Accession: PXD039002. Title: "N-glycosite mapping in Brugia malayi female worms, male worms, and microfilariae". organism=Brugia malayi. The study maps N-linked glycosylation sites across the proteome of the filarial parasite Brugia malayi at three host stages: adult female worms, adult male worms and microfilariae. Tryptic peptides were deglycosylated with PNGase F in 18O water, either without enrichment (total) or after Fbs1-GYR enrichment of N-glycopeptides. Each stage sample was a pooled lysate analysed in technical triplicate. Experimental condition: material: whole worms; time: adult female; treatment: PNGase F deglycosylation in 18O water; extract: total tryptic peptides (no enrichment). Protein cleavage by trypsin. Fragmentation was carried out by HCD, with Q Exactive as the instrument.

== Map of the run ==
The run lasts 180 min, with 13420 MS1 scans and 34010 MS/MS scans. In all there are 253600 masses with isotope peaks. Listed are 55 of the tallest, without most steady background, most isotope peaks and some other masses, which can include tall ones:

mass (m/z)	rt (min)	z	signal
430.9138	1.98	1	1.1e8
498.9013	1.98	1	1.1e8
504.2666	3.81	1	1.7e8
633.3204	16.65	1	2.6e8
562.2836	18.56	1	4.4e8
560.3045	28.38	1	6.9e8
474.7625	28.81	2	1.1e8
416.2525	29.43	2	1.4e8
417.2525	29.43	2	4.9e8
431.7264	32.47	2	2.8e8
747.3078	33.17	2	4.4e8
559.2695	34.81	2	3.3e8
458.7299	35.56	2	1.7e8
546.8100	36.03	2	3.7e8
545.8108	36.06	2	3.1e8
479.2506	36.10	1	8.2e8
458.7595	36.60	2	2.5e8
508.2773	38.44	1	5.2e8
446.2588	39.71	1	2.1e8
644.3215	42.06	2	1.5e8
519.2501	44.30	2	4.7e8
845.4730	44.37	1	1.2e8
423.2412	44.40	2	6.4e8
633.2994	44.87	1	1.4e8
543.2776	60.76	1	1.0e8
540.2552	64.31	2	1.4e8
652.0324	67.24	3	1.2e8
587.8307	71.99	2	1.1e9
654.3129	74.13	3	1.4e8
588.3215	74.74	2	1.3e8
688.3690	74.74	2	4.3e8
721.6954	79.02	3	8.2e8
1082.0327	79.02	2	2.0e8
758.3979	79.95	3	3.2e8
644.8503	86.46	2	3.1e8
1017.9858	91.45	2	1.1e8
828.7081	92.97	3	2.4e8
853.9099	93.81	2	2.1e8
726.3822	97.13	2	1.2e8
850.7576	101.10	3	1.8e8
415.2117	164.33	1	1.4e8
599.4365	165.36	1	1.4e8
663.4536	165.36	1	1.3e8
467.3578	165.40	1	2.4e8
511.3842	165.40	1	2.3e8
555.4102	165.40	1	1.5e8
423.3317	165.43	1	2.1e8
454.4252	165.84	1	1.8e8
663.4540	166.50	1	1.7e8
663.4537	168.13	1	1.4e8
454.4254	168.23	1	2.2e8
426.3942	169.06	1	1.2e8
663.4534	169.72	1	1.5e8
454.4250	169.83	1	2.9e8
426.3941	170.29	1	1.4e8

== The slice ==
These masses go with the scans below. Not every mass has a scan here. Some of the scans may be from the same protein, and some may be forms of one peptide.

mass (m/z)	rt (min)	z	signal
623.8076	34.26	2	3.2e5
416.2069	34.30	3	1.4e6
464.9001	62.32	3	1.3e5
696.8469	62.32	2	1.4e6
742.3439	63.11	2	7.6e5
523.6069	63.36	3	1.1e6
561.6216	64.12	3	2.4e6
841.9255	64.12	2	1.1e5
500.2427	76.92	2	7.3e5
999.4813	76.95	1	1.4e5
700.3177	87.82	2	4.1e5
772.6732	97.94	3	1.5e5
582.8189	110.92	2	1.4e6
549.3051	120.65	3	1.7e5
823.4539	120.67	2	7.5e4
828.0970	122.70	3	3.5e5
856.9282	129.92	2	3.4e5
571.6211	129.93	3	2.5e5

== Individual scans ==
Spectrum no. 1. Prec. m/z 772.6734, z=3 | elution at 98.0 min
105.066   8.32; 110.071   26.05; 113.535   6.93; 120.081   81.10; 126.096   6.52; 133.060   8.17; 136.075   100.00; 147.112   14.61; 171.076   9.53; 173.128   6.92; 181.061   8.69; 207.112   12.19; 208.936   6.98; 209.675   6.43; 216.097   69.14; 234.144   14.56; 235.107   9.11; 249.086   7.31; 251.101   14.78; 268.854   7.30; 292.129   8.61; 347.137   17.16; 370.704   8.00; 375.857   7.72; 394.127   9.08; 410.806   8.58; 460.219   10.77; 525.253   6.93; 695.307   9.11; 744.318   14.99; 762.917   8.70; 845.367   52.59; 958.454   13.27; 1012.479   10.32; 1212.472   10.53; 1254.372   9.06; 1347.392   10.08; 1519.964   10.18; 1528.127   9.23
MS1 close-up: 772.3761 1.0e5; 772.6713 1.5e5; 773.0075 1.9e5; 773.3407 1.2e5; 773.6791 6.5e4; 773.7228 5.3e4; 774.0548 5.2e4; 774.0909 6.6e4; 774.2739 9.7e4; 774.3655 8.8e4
Best match: SQMITQEDYDFITSYEMSK
Estimated probability: 90%
Source protein: V-type proton ATPase subunit H (bma-vha-15, A0A0K0JKD9)
Annotation: F immonium (120.081), Y immonium (136.075), y1 (147.112), b2 (216.097), y2 (234.144), internal SY (251.101), b3 (347.137), b4 (460.219), y6 (744.318), y7 (845.367), y8 (958.454)

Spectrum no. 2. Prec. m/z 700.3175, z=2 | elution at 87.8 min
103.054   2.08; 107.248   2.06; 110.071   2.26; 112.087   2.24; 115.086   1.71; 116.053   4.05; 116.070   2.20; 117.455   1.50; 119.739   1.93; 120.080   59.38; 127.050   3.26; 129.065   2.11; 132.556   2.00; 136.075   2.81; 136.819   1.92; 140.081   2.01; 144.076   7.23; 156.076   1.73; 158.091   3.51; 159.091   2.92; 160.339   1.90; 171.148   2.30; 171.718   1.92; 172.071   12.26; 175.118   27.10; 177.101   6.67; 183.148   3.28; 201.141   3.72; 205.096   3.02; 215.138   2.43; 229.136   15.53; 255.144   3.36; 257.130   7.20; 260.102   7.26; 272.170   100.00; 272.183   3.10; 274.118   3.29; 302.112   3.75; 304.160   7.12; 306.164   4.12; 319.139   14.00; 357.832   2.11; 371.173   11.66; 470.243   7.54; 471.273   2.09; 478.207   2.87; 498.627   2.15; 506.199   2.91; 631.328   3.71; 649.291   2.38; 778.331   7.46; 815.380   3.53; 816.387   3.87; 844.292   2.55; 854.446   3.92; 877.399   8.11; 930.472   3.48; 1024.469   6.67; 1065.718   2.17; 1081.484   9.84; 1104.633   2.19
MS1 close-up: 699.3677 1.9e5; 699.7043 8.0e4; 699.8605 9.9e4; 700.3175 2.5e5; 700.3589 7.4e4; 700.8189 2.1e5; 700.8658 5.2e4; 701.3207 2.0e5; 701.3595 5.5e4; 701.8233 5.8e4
Best match: NGFGFVEFDDPR
Estimated probability: 99%
Source protein: Serine/arginine-rich splicing factor 5 (Bm6124, A0A4E9FP68)
Annotation: R-NH3 immonium (112.087), F immonium (120.080), a2 (144.076), y1-NH3 (158.091), b2 (172.071), y1 (175.118), internal GF-CO (177.101), internal GF (205.096), y2-NH3 (255.144), y2 (272.170), b3-NH3 (302.112), b3 (319.139), b5-NH3 (506.199), y5 (649.291), y6 (778.331), y7 (877.399), y8 (1024.469), y9 (1081.484)

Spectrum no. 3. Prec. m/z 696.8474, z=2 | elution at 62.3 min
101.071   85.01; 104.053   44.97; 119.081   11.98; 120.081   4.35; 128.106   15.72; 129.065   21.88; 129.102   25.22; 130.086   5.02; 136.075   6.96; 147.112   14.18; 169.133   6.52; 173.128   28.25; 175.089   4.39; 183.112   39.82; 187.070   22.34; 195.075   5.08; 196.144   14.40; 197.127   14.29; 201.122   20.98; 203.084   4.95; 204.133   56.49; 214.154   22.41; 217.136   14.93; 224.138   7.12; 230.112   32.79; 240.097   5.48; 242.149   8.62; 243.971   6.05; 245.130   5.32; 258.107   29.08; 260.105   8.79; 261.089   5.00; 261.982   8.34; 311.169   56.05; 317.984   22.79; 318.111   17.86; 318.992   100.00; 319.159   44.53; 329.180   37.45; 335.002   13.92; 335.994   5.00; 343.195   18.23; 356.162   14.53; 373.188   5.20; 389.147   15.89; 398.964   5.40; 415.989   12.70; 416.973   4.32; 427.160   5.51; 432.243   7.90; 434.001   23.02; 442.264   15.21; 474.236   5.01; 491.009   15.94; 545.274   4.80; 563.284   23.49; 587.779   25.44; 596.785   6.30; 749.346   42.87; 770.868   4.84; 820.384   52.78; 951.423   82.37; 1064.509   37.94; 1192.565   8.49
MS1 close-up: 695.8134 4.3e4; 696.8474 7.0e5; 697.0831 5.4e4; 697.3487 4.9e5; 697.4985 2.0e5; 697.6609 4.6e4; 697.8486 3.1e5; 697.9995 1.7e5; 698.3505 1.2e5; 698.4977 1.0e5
Best match: VTQIMAGEMIDGK
Estimated probability: 99%
Source protein: Endo/exonuclease/phosphatase domain-containing protein (Bm3374, A0A4E9FXP7)
Annotation: Q immonium (101.071), M immonium (104.053), internal AG (129.065), y1-H2O (129.102), y1-NH3 (130.086), y1 (147.112), a2 (173.128), internal MA-CO (175.089), b2-H2O (183.112), internal GE (187.070), b2 (201.122), internal MA (203.084), y2 (204.133), internal QI-CO (214.154), internal IM-CO (217.136), internal TQ (230.112), internal AGE-H2O (240.097), internal QI (242.149), internal IM (245.130), internal AGE (258.107), internal MAG (260.105), internal EM (261.089), b3-H2O (311.169), internal GEM (318.111), y3 (319.159), b3 (329.180), internal TQI (343.195), internal QIM (373.188), internal MAGE (389.147), y4 (432.243), b4 (442.264), internal TQIM (474.236), y5-H2O (545.274), y5 (563.284), y11-H2O++ (587.779), y11++ (596.785), y7 (749.346), y8 (820.384), y9 (951.423), y10 (1064.509), y11 (1192.565)

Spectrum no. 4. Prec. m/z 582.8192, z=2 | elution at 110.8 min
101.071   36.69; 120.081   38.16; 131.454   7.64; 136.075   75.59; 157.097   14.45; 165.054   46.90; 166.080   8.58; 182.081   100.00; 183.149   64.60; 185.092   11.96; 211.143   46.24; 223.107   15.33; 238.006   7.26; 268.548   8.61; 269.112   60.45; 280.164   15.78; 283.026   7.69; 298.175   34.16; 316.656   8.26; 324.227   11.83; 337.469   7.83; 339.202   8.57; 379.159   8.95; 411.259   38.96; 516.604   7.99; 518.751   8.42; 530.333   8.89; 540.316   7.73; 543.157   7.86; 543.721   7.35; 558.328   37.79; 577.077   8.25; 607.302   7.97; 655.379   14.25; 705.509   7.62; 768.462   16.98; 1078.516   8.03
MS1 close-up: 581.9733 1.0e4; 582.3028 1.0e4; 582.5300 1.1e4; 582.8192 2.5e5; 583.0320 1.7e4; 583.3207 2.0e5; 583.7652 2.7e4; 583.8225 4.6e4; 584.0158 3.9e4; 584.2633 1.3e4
Best match: SPLLFPIQSY
Estimated probability: 99%
Source protein: Endo/exonuclease/phosphatase domain-containing protein (Bm3374, A0A4E9FXP7)
Annotation: Q immonium (101.071), F immonium (120.081), Y immonium (136.075), a2 (157.097), y1 (182.081), internal PL-CO (183.149), b2 (185.092), internal PL (211.143), y2 (269.112), b3-H2O (280.164), b3 (298.175), internal PLL (324.227), internal PIQ (339.202), y3-H2O (379.159), b4 (411.259), a5 (530.333), b5-H2O (540.316), b5 (558.328), y5 (607.302), b6 (655.379), b7 (768.462)

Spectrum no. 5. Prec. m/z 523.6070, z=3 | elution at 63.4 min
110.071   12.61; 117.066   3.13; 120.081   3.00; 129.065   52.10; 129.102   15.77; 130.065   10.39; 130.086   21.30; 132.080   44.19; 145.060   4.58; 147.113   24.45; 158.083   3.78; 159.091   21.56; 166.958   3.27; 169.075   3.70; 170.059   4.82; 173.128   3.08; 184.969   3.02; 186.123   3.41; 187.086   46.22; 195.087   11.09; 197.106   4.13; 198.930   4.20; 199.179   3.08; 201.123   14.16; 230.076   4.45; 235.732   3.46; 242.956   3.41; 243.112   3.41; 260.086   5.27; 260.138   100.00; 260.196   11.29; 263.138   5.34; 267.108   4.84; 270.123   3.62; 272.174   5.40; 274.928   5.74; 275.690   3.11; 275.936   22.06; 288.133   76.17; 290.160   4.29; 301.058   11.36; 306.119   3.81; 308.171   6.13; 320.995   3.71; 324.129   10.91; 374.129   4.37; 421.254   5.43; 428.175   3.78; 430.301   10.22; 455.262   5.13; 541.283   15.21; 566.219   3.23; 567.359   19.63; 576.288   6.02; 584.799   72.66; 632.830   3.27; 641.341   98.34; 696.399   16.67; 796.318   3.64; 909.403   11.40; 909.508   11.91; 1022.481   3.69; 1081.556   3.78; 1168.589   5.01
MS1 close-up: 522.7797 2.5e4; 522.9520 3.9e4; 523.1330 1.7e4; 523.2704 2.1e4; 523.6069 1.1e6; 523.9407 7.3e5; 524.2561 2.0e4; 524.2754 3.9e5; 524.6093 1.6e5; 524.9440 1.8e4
Best match: TWISGDNVEHGIIK
Estimated probability: 99%
Source protein: Endo/exonuclease/phosphatase domain-containing protein (Bm3374, A0A4E9FXP7)
Annotation: H immonium (110.071), internal SG-CO (117.066), y1-H2O (129.102), y1-NH3 (130.086), internal SG (145.060), y1 (147.113), W immonium (159.091), internal IS-CO (173.128), internal HG (195.087), internal IS (201.123), internal DN (230.076), internal SGD (260.086), a2 (260.138), y2 (260.196), internal EH (267.108), b2-H2O (270.123), b2 (288.133), internal EHG-H2O (306.119), internal HGI (308.171), internal EHG (324.129), internal SGDN (374.129), internal HGII (421.254), y4 (430.301), y8++ (455.262), y10++ (541.283), y5 (567.359), y11-NH3++ (576.288), y11++ (584.799), y12-NH3++ (632.830), y12++ (641.341), y6 (696.399), y8 (909.508), y10 (1081.556), y11 (1168.589)

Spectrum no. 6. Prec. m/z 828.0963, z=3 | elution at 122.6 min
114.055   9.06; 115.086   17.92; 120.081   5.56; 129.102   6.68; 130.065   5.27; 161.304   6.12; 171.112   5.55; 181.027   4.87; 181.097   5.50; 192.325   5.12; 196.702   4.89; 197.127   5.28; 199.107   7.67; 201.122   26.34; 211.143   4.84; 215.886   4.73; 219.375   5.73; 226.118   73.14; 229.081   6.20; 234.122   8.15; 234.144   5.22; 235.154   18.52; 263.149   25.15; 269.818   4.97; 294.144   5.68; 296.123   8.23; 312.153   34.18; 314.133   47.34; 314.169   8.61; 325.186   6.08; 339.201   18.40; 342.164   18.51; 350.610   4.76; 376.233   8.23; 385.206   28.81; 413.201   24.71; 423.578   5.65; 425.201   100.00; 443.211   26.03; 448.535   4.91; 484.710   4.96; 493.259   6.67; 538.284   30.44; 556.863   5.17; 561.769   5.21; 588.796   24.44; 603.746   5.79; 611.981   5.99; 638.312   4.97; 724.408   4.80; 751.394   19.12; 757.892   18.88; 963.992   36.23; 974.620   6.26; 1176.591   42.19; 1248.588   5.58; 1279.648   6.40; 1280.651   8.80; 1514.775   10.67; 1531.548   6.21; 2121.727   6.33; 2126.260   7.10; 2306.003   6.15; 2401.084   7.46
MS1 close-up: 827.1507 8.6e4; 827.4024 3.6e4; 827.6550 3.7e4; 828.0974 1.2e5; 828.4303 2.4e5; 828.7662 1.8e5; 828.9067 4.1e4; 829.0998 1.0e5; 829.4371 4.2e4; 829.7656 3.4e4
Best match: (ac)-ADLTIPTDVPQIPQVDMISATSK
Estimated probability: 90%
Source protein: V-type proton ATPase subunit H (bma-vha-15, A0A0K0JKD9)
Annotation: b1 (114.055), y1-H2O (129.102), b2 (229.081), y2 (234.144), internal PTD-H2O (296.123), internal DVP (312.153), internal PTD (314.133), a3 (314.169), internal VPQ (325.186), internal PQI (339.201), b3 (342.164), internal PTDV (413.201), b4-H2O (425.201), b4 (443.211), y5 (493.259), b5-H2O (538.284), y11++ (588.796), internal PTDVPQ (638.312), y14++ (757.892), y18++ (963.992), y11 (1176.591), y14 (1514.775)

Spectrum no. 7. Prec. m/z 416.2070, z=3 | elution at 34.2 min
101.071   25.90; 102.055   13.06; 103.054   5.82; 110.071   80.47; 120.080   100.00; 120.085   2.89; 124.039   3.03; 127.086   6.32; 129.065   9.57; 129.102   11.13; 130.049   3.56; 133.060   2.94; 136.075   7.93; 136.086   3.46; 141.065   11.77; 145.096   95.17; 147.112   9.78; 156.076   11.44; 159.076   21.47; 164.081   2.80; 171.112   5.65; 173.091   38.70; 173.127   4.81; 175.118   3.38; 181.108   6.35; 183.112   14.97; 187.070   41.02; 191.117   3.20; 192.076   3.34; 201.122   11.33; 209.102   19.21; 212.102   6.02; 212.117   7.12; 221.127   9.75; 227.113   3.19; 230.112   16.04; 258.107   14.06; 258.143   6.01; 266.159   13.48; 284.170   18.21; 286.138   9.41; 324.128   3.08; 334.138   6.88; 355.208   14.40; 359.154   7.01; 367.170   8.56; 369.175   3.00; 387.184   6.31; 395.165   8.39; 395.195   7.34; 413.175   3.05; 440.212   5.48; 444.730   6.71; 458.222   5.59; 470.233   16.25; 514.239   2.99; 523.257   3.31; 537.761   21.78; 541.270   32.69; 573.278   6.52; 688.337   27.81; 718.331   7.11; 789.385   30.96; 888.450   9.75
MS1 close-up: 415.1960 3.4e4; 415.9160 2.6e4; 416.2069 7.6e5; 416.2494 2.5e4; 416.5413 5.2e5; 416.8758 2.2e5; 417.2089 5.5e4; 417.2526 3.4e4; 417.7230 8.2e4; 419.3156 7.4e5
Best match: TAGEVTFADAHK
Estimated probability: 99%
Source protein: Serine/arginine-rich splicing factor 5 (Bm6124, A0A4E9FP68)
Annotation: internal AG-CO (101.071), E immonium (102.055), H immonium (110.071), F immonium (120.080), internal AG (129.065), y1-H2O (129.102), a2 (145.096), y1 (147.112), internal GE-CO (159.076), b2 (173.091), internal VT-CO (173.127), internal AH-CO (181.108), internal VT-H2O (183.112), internal GE (187.070), internal VT (201.122), internal AH (209.102), b3-H2O (212.102), b3 (230.112), internal AGE (258.107), y2-H2O (266.159), y2 (284.170), internal GEV (286.138), internal DAH (324.128), internal FAD (334.138), y3 (355.208), b4 (359.154), internal GEVT (387.184), internal ADAH (395.165), y7++ (395.195), b5-H2O (440.212), y8++ (444.730), b5 (458.222), y4 (470.233), y5-H2O (523.257), y10++ (537.761), y5 (541.270), y11++ (573.278), y6 (688.337), y7 (789.385), y8 (888.450)

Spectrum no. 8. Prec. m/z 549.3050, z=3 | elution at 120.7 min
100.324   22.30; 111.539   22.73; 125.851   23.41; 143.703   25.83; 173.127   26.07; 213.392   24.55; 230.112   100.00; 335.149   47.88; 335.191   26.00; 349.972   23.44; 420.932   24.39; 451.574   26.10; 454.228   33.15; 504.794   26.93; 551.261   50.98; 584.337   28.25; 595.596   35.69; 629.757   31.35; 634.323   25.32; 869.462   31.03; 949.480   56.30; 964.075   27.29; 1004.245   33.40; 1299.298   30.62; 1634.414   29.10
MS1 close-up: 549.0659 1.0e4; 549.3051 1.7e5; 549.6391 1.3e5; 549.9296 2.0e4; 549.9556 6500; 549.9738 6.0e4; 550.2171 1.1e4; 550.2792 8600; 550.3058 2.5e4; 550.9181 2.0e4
Best match: TGAIQILGDILSESTK
Estimated probability: 90%
Source protein: V-type proton ATPase subunit H (bma-vha-15, A0A0K0JKD9)
Annotation: b3 (230.112), y3 (335.191), b5-NH3 (454.228), y5 (551.261), b6 (584.337), b9 (869.462), y9 (949.480)

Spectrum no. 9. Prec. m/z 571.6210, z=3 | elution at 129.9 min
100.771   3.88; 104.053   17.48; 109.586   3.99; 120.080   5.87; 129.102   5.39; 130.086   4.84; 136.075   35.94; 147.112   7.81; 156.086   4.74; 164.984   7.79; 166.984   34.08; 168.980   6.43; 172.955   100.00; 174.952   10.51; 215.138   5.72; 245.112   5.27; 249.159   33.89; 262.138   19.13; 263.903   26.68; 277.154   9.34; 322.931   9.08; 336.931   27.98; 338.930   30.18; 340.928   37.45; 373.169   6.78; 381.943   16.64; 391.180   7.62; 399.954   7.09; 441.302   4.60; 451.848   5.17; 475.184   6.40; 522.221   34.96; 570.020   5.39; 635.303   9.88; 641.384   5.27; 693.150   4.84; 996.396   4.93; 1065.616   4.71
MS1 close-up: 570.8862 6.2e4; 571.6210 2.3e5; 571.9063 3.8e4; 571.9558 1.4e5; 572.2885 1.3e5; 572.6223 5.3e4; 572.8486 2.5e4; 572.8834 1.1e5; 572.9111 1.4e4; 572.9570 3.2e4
Best match: YILTLLDDMIMEDK
Estimated probability: 99%
Source protein: V-type proton ATPase subunit H (bma-vha-15, A0A0K0JKD9)
Annotation: M immonium (104.053), y1-H2O (129.102), y1-NH3 (130.086), Y immonium (136.075), y1 (147.112), y2-NH3 (245.112), a2 (249.159), y2 (262.138), b2 (277.154), y3-H2O (373.169), y3 (391.180), internal ILTL (441.302), internal LDDM (475.184), y4 (522.221), y5 (635.303), y8 (996.396)

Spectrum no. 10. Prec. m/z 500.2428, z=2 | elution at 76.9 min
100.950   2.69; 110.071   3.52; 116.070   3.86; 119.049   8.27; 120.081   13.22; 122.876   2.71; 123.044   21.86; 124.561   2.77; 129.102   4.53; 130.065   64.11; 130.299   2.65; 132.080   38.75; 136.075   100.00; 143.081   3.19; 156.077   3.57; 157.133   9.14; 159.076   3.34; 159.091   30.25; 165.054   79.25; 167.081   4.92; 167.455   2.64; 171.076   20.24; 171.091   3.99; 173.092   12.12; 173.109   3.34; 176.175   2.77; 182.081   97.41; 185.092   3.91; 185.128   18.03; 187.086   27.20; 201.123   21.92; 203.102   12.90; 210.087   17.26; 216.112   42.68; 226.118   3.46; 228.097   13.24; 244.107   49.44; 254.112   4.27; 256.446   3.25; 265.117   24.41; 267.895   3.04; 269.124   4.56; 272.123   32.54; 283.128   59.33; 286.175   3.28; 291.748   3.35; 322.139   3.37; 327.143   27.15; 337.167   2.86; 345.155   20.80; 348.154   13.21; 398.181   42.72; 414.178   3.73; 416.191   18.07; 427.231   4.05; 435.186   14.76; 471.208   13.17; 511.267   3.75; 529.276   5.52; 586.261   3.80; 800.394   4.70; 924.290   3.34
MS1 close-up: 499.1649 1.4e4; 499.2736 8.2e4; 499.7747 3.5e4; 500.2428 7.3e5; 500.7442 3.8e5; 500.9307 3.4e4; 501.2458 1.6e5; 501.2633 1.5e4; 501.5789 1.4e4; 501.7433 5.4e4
Best match: GWTAISTTY
Estimated probability: 99%
Source protein: Endo/exonuclease/phosphatase domain-containing protein (Bm3374, A0A4E9FXP7)
Annotation: Y immonium (136.075), internal AI-CO (157.133), W immonium (159.091), internal TA (173.092), y1 (182.081), internal TT-H2O (185.092), internal AI (185.128), internal IS (201.123), internal TT (203.102), a2 (216.112), b2 (244.107), y2-H2O (265.117), y2 (283.128), internal TAI (286.175), b3-H2O (327.143), b3 (345.155), b4-H2O (398.181), b4 (416.191), y4 (471.208), b5-H2O (511.267), b5 (529.276), b8-H2O (800.394)

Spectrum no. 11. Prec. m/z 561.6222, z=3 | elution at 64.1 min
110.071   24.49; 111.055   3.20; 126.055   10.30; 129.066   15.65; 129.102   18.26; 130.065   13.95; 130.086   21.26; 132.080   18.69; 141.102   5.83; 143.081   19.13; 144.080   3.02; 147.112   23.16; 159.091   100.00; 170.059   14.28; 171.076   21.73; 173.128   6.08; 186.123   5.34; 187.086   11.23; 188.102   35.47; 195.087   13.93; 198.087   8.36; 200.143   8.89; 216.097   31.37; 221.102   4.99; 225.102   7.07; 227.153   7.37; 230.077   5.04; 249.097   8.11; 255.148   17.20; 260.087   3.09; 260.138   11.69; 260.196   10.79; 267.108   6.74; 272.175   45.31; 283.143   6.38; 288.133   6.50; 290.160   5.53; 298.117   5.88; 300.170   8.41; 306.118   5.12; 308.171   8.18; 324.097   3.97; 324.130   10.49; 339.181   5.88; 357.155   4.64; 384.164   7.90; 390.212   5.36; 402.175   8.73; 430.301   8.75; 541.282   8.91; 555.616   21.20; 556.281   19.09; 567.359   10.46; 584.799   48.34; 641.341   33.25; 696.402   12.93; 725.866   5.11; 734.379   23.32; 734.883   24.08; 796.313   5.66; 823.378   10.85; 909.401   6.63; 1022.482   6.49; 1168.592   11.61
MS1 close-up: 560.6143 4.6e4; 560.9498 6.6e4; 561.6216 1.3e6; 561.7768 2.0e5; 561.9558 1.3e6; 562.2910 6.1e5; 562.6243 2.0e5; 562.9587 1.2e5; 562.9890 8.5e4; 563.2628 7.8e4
Against scan 5, this peptide measures about 114.05 Da heavier. Shared peaks include scan 5's y2, y4, y5, y6, y10++, y11, y11++ and y12++. Shifted by that mass: that scan's b2 to 402.175 (b3 here).
Best match: NTWISGDNVEHGIIK
Estimated probability: 99%
Source protein: Endo/exonuclease/phosphatase domain-containing protein (Bm3374, A0A4E9FXP7)
Annotation: H immonium (110.071), y1-H2O (129.102), y1-NH3 (130.086), y1 (147.112), W immonium (159.091), a2 (188.102), internal HG (195.087), b2-H2O (198.087), b2 (216.097), internal DN (230.077), internal EH-H2O (249.097), internal SGD (260.087), internal TW-CO (260.138), y2 (260.196), internal EH (267.108), internal WI-CO (272.175), internal TW (288.133), internal WI (300.170), internal EHG-H2O (306.118), internal HGI (308.171), internal EHG (324.130), b3-H2O (384.164), b3 (402.175), y4 (430.301), y10++ (541.282), prec-H2O+++ (555.616), y5 (567.359), y11++ (584.799), y12++ (641.341), y6 (696.402), y13-NH3++ (725.866), y13++ (734.379), y13++ iso1 (734.883), y11 (1168.592)

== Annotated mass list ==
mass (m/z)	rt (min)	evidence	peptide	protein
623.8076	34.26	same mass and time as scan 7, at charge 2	TAGEVTFADAHK	Serine/arginine-rich splicing factor 5 (A0A4E9FP68)
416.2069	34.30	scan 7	TAGEVTFADAHK	Serine/arginine-rich splicing factor 5 (A0A4E9FP68)
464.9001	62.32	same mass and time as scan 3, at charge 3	VTQIMAGEMIDGK	Endo/exonuclease/phosphatase domain-containing protein (A0A4E9FXP7)
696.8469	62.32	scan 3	VTQIMAGEMIDGK	Endo/exonuclease/phosphatase domain-containing protein (A0A4E9FXP7)
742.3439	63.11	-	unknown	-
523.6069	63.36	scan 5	TWISGDNVEHGIIK	Endo/exonuclease/phosphatase domain-containing protein (A0A4E9FXP7)
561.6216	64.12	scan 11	NTWISGDNVEHGIIK	Endo/exonuclease/phosphatase domain-containing protein (A0A4E9FXP7)
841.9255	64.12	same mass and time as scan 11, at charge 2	NTWISGDNVEHGIIK	Endo/exonuclease/phosphatase domain-containing protein (A0A4E9FXP7)
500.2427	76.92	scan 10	GWTAISTTY	Endo/exonuclease/phosphatase domain-containing protein (A0A4E9FXP7)
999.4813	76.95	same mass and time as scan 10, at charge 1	GWTAISTTY	Endo/exonuclease/phosphatase domain-containing protein (A0A4E9FXP7)
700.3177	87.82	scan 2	NGFGFVEFDDPR	Serine/arginine-rich splicing factor 5 (A0A4E9FP68)
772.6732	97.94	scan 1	SQMITQEDYDFITSYEMSK	bma-vha-15
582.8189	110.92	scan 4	SPLLFPIQSY	Endo/exonuclease/phosphatase domain-containing protein (A0A4E9FXP7)
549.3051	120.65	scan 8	TGAIQILGDILSESTK	bma-vha-15
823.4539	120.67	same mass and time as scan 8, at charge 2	TGAIQILGDILSESTK	bma-vha-15
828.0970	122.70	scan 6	(ac)-ADLTIPTDVPQIPQVDMISATSK	bma-vha-15
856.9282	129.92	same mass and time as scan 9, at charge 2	YILTLLDDMIMEDK	bma-vha-15
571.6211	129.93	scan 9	YILTLLDDMIMEDK	bma-vha-15

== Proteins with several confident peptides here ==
- Scans 1, 6, 8 and 9: 4 peptides of V-type proton ATPase subunit H (bma-vha-15, A0A0K0JKD9). These scans cover residues 2-24, 45-63, 98-111 and 251-266 of its 469 residues.
- Scans 2 and 7: 2 peptides of Serine/arginine-rich splicing factor 5 (Bm6124, A0A4E9FP68). These scans cover residues 39-50 and 131-142 of its 289 residues.
- Scans 3, 4, 5, 10 and 11: 5 peptides of Endo/exonuclease/phosphatase domain-containing protein (Bm3374, A0A4E9FXP7). These scans cover residues 4-18, 52-60, 123-135 and 251-260 of its 293 residues.